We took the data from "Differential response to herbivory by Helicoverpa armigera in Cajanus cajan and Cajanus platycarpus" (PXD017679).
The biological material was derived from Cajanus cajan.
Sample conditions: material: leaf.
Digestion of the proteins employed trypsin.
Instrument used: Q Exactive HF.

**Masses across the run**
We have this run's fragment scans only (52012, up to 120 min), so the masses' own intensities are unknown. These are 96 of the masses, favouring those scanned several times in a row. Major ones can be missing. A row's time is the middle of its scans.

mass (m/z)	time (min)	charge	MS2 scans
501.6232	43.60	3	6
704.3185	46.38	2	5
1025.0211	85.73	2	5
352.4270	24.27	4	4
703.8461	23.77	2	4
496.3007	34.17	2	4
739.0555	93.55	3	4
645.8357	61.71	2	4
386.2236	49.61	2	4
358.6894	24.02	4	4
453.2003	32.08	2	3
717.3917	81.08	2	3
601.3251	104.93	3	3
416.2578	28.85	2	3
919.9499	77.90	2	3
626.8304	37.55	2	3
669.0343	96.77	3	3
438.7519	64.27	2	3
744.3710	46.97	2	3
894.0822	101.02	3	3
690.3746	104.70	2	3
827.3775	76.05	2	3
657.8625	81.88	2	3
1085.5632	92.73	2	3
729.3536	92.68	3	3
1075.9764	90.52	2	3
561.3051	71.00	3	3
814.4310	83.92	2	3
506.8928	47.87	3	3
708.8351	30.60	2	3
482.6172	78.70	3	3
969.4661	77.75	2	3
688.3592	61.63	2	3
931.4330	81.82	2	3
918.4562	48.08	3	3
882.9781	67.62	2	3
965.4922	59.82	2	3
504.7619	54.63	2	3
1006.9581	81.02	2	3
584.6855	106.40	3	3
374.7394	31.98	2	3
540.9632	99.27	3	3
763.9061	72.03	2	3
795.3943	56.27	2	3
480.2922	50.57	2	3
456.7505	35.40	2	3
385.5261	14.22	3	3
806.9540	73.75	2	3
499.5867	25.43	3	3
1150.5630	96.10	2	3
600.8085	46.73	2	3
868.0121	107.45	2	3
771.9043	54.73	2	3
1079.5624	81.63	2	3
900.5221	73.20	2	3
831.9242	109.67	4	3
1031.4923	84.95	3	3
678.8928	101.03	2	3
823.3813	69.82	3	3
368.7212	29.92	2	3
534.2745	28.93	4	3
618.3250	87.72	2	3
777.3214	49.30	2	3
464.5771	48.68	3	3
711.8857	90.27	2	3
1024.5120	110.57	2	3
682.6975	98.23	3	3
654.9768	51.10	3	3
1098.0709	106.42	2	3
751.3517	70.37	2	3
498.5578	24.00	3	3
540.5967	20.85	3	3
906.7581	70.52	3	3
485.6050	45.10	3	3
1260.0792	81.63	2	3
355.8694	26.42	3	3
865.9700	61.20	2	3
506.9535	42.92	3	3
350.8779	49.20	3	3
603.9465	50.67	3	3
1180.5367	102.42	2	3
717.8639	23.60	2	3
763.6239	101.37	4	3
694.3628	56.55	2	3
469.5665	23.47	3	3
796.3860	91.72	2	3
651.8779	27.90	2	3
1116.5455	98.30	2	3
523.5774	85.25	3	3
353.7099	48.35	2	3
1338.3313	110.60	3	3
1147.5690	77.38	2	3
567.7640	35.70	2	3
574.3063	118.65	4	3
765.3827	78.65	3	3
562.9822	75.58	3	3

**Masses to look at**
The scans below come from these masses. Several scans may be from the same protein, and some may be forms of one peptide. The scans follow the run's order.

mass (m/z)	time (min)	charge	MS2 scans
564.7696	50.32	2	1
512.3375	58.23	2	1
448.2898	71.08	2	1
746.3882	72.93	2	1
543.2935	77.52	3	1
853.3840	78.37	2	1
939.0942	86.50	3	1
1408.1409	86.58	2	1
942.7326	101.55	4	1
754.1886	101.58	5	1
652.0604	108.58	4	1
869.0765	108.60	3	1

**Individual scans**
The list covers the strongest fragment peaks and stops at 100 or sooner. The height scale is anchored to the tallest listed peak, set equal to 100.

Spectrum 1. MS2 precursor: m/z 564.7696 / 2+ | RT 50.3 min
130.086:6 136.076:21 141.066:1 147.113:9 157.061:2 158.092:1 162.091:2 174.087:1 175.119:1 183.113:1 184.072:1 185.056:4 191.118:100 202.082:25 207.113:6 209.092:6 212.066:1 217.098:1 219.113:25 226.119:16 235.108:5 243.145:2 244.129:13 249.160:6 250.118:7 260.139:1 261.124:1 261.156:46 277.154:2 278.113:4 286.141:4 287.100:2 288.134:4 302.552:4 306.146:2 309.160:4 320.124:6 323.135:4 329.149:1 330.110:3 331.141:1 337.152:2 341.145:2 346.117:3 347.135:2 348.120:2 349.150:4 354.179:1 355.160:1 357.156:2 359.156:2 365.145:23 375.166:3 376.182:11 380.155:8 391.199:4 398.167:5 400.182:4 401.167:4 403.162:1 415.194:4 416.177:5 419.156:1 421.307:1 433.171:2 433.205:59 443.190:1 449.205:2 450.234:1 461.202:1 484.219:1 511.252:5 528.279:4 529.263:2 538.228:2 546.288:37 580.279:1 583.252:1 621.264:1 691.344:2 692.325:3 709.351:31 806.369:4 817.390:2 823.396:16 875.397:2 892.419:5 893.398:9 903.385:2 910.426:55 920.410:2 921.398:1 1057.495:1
Peptide: AFSNYLGDNK (99%)
Matched peaks: 191.12 [a2] | 433.21 [y4] | 910.43 [y8] | 261.16 [y2] | 546.29 [y5] | 709.35 [y6] | 219.11 [b2] | 202.08 [internal-SN] | 365.15 [internal-SNY] | 136.08 [immonium Y] | 823.40 [y7] | 244.13 [y2-NH3] | 376.18 [y3] | 147.11 [y1] | 893.40 [y8-NH3] | 250.12 [internal-NY-CO] | 249.16 [internal-YL-CO] | 130.09 [y1-NH3] | 207.11 [internal-FS-CO] | 235.11 [internal-FS] | 892.42 [y8-H2O] | 416.18 [y4-NH3] | 415.19 [y4-H2O] | 806.37 [y7-NH3] | 528.28 [y5-H2O] | 286.14 [internal-LGD] | 400.18 [internal-LGDN] | 288.13 [b3-H2O] | 278.11 [internal-NY] | 391.20 [internal-NYL] | 349.15 [internal-FSN] | 692.33 [y6-NH3] | 243.15 [y2-H2O] | 306.15 [b3] | 347.14 [internal-SNY-H2O] | 277.15 [internal-YL] | 359.16 [y3-NH3] | 529.26 [y5-NH3] | 287.10 [internal-GDN] | 449.21 [internal-YLGD] | 691.34 [y6-H2O] | 331.14 [internal-FSN-H2O] | 184.07 [internal-SN-H2O] | 583.25 [b5] | 1057.50 [y9] | 174.09 [internal-SN-CO] | 403.16 [b4-NH3] | 217.10 [internal-FS-H2O]

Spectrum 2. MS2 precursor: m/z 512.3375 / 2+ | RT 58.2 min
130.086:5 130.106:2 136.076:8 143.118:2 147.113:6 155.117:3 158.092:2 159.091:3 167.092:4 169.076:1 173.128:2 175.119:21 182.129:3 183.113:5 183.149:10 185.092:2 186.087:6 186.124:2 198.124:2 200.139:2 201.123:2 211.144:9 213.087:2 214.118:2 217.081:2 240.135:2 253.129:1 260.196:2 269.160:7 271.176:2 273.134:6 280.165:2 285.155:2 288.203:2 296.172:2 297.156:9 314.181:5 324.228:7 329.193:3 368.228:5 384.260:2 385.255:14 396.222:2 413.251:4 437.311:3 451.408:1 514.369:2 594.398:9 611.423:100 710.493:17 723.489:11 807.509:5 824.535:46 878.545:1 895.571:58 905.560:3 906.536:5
Peptide: KANVPLLLR (99%)
Matched peaks: 611.42 [y5] | 895.57 [y8] | 824.54 [y7] | 175.12 [y1] | 710.49 [y6] | 385.26 [a4] | 183.15 [internal-PL-CO] | 594.40 [y5-NH3] | 297.16 [b3-NH3] | 211.14 [internal-PL] | 324.23 [internal-PLL] | 186.09 [internal-AN] | 314.18 [b3] | 183.11 [b2-NH3] | 807.51 [y7-NH3] | 413.25 [b4] | 437.31 [internal-PLLL] | 182.13 [b2-H2O] | 396.22 [b4-NH3] | 271.18 [y2-NH3] | 514.37 [y4] | 186.12 [internal-NV-CO] | 158.09 [y1-NH3] | 200.14 [b2] | 384.26 [y3-NH3] | 214.12 [internal-NV] | 288.20 [y2] | 296.17 [b3-H2O] | 198.12 [b4-H2O^2] | 285.16 [internal-ANV] | 878.55 [y8-NH3]

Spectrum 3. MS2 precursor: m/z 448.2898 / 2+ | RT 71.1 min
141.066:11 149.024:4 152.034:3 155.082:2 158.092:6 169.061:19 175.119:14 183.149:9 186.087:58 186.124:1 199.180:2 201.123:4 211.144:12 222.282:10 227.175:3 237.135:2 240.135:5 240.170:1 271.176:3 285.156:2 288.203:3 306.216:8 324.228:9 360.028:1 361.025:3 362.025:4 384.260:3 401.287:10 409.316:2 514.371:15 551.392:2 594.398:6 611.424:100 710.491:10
Compared with scan 2, this peptide measures about 128.10 Da lighter. The peaks in common include that scan's y1, y2, y4, y5 and y6. Moved by the same mass: scan 2's b3 to 186.09 (b2 here), b4 to 285.16 (b3 here).
Peptide: ANVPLLLR (99%)
Matched peaks: 611.42 [y5] | 186.09 [b2] | 169.06 [b2-NH3] | 514.37 [y4] | 175.12 [y1] | 211.14 [internal-PL] | 710.49 [y6] | 401.29 [y3] | 324.23 [internal-PLL] | 183.15 [internal-PL-CO] | 306.22 [y5^2] | 158.09 [a2] | 594.40 [y5-NH3] | 271.18 [y2-NH3] | 288.20 [y2] | 384.26 [y3-NH3] | 227.18 [internal-LL] | 285.16 [b3] | 199.18 [internal-LL-CO]

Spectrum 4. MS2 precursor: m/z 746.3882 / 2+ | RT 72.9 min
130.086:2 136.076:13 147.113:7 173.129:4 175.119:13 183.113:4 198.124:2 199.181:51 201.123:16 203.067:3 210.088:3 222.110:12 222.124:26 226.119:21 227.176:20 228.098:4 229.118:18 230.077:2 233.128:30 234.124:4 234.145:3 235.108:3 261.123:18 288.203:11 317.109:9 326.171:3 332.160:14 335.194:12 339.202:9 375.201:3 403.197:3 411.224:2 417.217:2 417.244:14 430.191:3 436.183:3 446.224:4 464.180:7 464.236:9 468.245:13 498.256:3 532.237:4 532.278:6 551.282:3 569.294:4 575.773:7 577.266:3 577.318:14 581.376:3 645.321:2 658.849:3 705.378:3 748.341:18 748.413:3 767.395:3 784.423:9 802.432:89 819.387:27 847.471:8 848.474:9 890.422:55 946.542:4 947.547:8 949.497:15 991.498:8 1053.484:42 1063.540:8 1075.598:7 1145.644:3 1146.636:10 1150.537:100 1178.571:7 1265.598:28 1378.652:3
Peptide: LLSDNFPQLETSK (99%)
Matched peaks: 802.43 [y7] | 199.18 [a2] | 1265.60 [y11] | 227.18 [b2] | 949.50 [y8] | 577.32 [y5] | 468.25 [internal-PQLE] | 335.19 [y3] | 464.24 [y4] | 317.11 [internal-SDN] | 784.42 [y7-H2O] | 339.20 [internal-PQL] | 1063.54 [y9] | 147.11 [y1] | 1178.57 [y10] | 464.18 [internal-SDNF] | 532.28 [y9^2] | 446.22 [y4-H2O] | 569.29 [internal-PQLET] | 234.15 [y2] | 430.19 [internal-LSDN] | 705.38 [y6] | 130.09 [y1-NH3] | 411.22 [b4-H2O]
Likely also present: IDIPYAASEDELR (2+, m/z 746.37): 175.12 [y1] | 229.12 [b2] | 288.20 [y2] | 417.24 [y3] | 819.39 [y7] | 890.42 [y8] | 1053.48 [y9] | 1150.54 [y10] | 1378.65 [y12]

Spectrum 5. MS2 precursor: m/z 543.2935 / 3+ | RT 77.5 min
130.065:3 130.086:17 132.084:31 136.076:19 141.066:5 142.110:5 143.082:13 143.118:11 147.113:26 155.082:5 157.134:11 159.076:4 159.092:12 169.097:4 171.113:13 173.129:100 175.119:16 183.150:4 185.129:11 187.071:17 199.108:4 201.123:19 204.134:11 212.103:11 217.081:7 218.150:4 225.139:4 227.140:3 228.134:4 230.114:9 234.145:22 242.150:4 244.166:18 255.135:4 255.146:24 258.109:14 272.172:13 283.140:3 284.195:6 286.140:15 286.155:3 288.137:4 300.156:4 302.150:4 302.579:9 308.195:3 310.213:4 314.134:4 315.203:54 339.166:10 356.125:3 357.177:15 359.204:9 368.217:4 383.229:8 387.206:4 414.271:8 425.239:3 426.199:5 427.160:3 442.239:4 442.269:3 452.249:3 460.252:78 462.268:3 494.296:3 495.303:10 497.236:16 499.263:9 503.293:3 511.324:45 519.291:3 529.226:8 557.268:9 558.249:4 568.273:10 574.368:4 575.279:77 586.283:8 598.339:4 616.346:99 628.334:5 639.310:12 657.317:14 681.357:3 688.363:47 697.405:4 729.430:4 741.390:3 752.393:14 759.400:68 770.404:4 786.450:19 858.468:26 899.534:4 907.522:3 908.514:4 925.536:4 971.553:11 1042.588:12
Peptide: AASAEGVALVALDTSPR (99%)
Matched peaks: 460.25 [y4] | 575.28 [y5] | 759.40 [y7] | 688.36 [y6] | 858.47 [y8] | 255.15 [y2-NH3] | 175.12 [y1] | 357.18 [internal-AEGV] | 286.14 [internal-EGV] | 657.32 [b8] | 258.11 [internal-AEG] | 752.39 [b9-H2O] | 143.08 [b2] | 272.17 [y2] | 1042.59 [y10] | 639.31 [b8-H2O] | 212.10 [b3-H2O] | 971.55 [y9] | 568.27 [b7-H2O] | 359.20 [y3] | 557.27 [y5-H2O] | 230.11 [b3] | 586.28 [b7] | 284.20 [internal-VAL] | 228.13 [internal-GVA] | 442.24 [y4-H2O] | 558.25 [y5-NH3] | 770.40 [b9] | 300.16 [internal-ALD] | 741.39 [y7-H2O] | 283.14 [b4-H2O]

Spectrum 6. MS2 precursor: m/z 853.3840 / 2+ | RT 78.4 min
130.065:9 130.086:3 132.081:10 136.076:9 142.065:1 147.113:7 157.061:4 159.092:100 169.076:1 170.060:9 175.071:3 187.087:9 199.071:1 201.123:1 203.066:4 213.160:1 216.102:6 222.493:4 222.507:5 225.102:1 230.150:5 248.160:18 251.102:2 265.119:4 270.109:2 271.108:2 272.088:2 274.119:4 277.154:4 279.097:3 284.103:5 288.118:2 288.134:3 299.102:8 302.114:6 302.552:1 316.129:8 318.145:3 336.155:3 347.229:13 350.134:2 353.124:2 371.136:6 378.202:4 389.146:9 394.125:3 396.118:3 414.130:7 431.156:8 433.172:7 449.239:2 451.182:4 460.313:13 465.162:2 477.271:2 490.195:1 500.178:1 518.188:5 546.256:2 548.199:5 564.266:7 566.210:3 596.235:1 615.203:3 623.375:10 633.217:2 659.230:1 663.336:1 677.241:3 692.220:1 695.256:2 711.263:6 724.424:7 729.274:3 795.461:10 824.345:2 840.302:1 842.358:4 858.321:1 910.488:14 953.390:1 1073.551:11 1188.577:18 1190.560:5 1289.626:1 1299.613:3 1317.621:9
Peptide: SDWEDYDATYLVTK (99%)
Matched peaks: 159.09 [immonium W] | 248.16 [y2] | 1188.58 [y10] | 910.49 [y8] | 347.23 [y3] | 460.31 [y4] | 1073.55 [y9] | 795.46 [y7] | 623.38 [y5] | 1317.62 [y11] | 136.08 [immonium Y] | 389.15 [b3] | 431.16 [internal-DWE] | 316.13 [internal-WE] | 724.42 [y6] | 147.11 [y1] | 302.11 [internal-DW] | 371.14 [b3-H2O] | 230.15 [y2-H2O] | 518.19 [b4] | 203.07 [b2] | 451.18 [internal-YDAT] | 274.12 [internal-DW-CO] | 277.15 [internal-YL] | 265.12 [internal-TY] | 378.20 [internal-TYL] | 1299.61 [y11-H2O] | 288.13 [internal-WE-CO] | 394.13 [internal-DYD] | 130.09 [y1-NH3] | 175.07 [a2] | 318.15 [internal-ATY-H2O] | 279.10 [internal-DY] | 336.16 [internal-ATY] | 615.20 [b5-H2O] | 633.22 [b5] | 288.12 [internal-DAT] | 465.16 [internal-DYDA] | 251.10 [internal-DY-CO] | 477.27 [internal-TYLV] | 449.24 [internal-ATYL] | 270.11 [internal-DAT-H2O] | 350.13 [internal-YDA] | 201.12 [internal-VT] | 213.16 [internal-LV] | 500.18 [b4-H2O] | 490.20 [a4]

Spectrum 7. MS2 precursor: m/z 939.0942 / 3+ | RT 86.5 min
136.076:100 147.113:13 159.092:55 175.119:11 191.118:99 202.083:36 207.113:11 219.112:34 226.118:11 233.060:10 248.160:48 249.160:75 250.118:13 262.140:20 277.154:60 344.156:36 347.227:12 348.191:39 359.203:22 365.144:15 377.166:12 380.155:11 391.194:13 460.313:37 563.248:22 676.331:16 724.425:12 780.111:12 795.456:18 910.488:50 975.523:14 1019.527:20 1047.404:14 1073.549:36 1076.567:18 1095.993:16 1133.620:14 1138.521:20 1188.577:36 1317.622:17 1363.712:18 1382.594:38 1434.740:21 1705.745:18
Relative to scan 6, the neutral mass is about 1109.51 Da heavier. Recurring here: that scan's y3, y4, y6, y7, y8, y9, y10 and y11.
Peptide: AFSNYLGDNKSDWEDYDATYLVTK (99%)
Matched peaks: 136.08 [immonium Y] | 191.12 [a2] | 249.16 [internal-YL-CO] | 277.15 [internal-YL] | 159.09 [immonium W] | 910.49 [y8] | 248.16 [y2] | 460.31 [y4] | 1073.55 [y9] | 202.08 [internal-SN] | 1188.58 [y10] | 219.11 [b2] | 795.46 [y7] | 1705.75 [y14] | 1317.62 [y11] | 365.14 [internal-SNY] | 147.11 [y1] | 391.19 [internal-NYL] | 347.23 [y3] | 724.43 [y6]

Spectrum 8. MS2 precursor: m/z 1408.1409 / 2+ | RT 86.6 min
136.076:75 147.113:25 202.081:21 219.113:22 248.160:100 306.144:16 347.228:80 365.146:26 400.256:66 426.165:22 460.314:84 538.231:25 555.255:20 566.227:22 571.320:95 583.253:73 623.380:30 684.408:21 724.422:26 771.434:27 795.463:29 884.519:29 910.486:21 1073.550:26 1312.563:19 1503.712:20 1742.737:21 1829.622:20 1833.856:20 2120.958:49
The same neutral mass as scan 7, at another charge and at about the same time. Recurring here: that scan's y1, y2, y3, y4, y6, y7, y8 and y9.
Peptide: AFSNYLGDNKSDWEDYDATYLVTK (99%)
Matched peaks: 248.16 [y2] | 460.31 [y4] | 347.23 [y3] | 136.08 [immonium Y] | 583.25 [b5] | 623.38 [y5] | 795.46 [y7] | 365.15 [internal-SNY] | 1073.55 [y9] | 724.42 [y6] | 147.11 [y1] | 219.11 [b2] | 566.23 [b5-NH3] | 910.49 [y8] | 202.08 [internal-SN] | 1742.74 [b15] | 1503.71 [y12] | 1833.86 [y15] | 555.26 [a5] | 1312.56 [b12] | 306.14 [b3]

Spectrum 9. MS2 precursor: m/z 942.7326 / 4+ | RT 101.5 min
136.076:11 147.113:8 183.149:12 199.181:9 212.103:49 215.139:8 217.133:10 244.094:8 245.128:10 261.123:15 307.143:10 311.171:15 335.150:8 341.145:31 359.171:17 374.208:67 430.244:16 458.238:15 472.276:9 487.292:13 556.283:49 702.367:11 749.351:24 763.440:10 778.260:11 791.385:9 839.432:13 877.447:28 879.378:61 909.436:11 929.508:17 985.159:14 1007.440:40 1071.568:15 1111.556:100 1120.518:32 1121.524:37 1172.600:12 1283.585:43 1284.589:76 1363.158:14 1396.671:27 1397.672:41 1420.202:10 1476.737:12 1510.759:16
Peptide: FPNVSASILIDQGEDDKFLPDQLLPHKLEEAC[Carbamidomethyl]K as its M+1 isotope (90%)
Matched peaks: 1111.56 [y9] | 556.28 [y9^2] | 341.15 [internal-PDQ] | 877.45 [y7] | 749.35 [y6] | 359.17 [b3] | 929.51 [b9] | 430.24 [a4] | 311.17 [internal-PNV] | 458.24 [b4] | 1363.16 [y23^2] | 839.43 [y14^2] | 217.13 [a2] | 307.14 [y2] | 245.13 [b2] | 147.11 [y1]

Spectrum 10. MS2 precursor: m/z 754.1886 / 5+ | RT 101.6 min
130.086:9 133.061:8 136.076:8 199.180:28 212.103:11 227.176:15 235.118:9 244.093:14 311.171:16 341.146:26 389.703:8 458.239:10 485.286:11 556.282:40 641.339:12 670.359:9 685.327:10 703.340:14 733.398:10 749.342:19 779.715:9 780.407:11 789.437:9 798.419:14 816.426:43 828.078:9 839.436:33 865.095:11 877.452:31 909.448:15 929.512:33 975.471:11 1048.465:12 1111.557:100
Peptide: FPNVSASILIDQGEDDKFLPDQLLPHKLEEAC[Carbamidomethyl]K (90%)
Matched peaks: 1111.56 [y9] | 816.43 [b8] | 556.28 [y9^2] | 839.44 [y14^2] | 929.51 [b9] | 877.45 [y7] | 199.18 [internal-IL-CO] | 341.15 [internal-PDQ] | 749.34 [y6] | 311.17 [internal-PNV] | 227.18 [internal-IL] | 244.09 [internal-DQ] | 703.34 [b7] | 798.42 [b8-H2O] | 212.10 [internal-PN] | 458.24 [b4] | 733.40 [y12^2] | 685.33 [b7-H2O] | 828.08 [y21^3] | 130.09 [y1-NH3] | 235.12 [internal-PH]

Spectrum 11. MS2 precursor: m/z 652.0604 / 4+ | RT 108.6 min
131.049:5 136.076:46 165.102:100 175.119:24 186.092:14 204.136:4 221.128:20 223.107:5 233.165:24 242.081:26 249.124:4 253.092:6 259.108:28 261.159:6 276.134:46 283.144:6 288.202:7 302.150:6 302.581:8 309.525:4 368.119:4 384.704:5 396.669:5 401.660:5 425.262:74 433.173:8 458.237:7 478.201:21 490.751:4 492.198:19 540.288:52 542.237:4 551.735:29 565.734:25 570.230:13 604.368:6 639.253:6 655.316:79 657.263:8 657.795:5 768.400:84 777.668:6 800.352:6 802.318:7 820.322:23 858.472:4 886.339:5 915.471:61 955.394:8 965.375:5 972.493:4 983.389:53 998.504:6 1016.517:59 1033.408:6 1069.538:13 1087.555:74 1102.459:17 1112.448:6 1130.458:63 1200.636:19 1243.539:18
Peptide: FQPGYDHSYYFIATFIDDHIR (99%)
Matched peaks: 768.40 [y6] | 655.32 [y5] | 1087.56 [y9] | 425.26 [y3] | 915.47 [y7] | 1016.52 [y8] | 540.29 [y4] | 136.08 [immonium Y] | 276.13 [b2] | 259.11 [b2-NH3] | 233.17 [internal-FI-CO] | 175.12 [y1] | 221.13 [internal-TF-CO] | 1200.64 [y10] | 570.23 [internal-PGYDH] | 1069.54 [y9-H2O] | 433.17 [internal-PGYD] | 657.26 [internal-PGYDHS] | 458.24 [y7^2] | 288.20 [y2] | 253.09 [internal-DH] | 261.16 [internal-FI] | 998.50 [y8-H2O] | 384.70 [y6^2] | 249.12 [internal-TF] | 368.12 [internal-DDH]

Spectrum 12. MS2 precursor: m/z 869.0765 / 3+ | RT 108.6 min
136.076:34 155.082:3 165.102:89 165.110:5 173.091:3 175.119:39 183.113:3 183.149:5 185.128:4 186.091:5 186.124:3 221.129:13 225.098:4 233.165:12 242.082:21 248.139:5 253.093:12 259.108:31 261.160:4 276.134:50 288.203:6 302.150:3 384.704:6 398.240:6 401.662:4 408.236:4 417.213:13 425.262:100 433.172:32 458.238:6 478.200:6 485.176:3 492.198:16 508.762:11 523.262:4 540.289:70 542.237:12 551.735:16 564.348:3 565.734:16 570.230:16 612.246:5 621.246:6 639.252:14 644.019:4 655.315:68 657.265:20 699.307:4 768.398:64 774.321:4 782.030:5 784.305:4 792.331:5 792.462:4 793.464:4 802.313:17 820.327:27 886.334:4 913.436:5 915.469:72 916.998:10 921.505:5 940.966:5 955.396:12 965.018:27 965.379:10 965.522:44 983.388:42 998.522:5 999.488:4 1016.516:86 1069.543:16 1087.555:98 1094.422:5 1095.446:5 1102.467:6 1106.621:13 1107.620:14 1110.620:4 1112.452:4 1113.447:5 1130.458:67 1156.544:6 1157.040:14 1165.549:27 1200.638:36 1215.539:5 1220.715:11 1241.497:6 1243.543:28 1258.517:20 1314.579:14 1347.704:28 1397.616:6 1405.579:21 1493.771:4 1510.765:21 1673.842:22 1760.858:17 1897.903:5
Same neutral mass as scan 11, at another charge and at about the same time. Recurring here: scan 11's y5, y6, y6^2, y7, y7^2, y8, y9 and y10.
Peptide: FQPGYDHSYYFIATFIDDHIR (99%)
Matched peaks: 425.26 [y3] | 1087.56 [y9] | 1016.52 [y8] | 915.47 [y7] | 540.29 [y4] | 655.32 [y5] | 768.40 [y6] | 276.13 [b2] | 175.12 [y1] | 1200.64 [y10] | 136.08 [immonium Y] | 433.17 [internal-PGYD] | 259.11 [b2-NH3] | 1347.70 [y11] | 1165.55 [y19^2] | 1673.84 [y13] | 1405.58 [b11] | 1510.77 [y12] | 657.27 [internal-PGYDHS] | 1258.52 [b10] | 1760.86 [y14] | 1069.54 [y9-H2O] | 570.23 [internal-PGYDH] | 1157.04 [y19-NH3^2] | 253.09 [internal-DH] | 233.17 [internal-FI-CO] | 508.76 [y8^2] | 458.24 [y7^2] | 288.20 [y2] | 384.70 [y6^2] | 1156.54 [y19-H2O^2] | 621.25 [b10-NH3^2] | 1241.50 [b10-NH3] | 1095.45 [b9] | 248.14 [a2] | 225.10 [internal-HS] | 999.49 [y8-NH3] | 408.24 [y3-NH3] | 523.26 [y4-NH3] | 261.16 [internal-FI] | 185.13 [internal-IA] | 155.08 [internal-PG] | 173.09 [internal-AT]

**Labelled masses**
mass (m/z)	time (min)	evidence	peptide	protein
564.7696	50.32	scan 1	AFSNYLGDNK	S-formylglutathione hydrolase (A0A151QV31)
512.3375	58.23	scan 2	KANVPLLLR	S-formylglutathione hydrolase (A0A151QV31)
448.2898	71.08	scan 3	ANVPLLLR	S-formylglutathione hydrolase (A0A151QV31)
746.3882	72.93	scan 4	LLSDNFPQLETSK	S-formylglutathione hydrolase (A0A151QV31)
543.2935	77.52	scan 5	AASAEGVALVALDTSPR	S-formylglutathione hydrolase (A0A151QV31)
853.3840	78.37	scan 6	SDWEDYDATYLVTK	S-formylglutathione hydrolase (A0A151QV31)
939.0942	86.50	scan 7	AFSNYLGDNKSDWEDYDATYLVTK	S-formylglutathione hydrolase (A0A151QV31)
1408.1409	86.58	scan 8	AFSNYLGDNKSDWEDYDATYLVTK	S-formylglutathione hydrolase (A0A151QV31)
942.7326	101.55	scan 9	FPNVSASILIDQGEDDKFLPDQLLPHKLEEAC[Carbamidomethyl]K as its M+1 isotope	S-formylglutathione hydrolase (A0A151QV31)
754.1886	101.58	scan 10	FPNVSASILIDQGEDDKFLPDQLLPHKLEEAC[Carbamidomethyl]K	S-formylglutathione hydrolase (A0A151QV31)
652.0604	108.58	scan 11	FQPGYDHSYYFIATFIDDHIR	S-formylglutathione hydrolase (A0A151QV31)
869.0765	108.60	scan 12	FQPGYDHSYYFIATFIDDHIR	S-formylglutathione hydrolase (A0A151QV31)

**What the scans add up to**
- Scans 1, 2, 3, 4, 5, 6, 7, 8, 9, 10, 11 and 12: 9 peptides of S-formylglutathione hydrolase (KK1_044876, A0A151QV31). These scans cover residues 76-92, 136-148 and 262-348 of its 357 residues.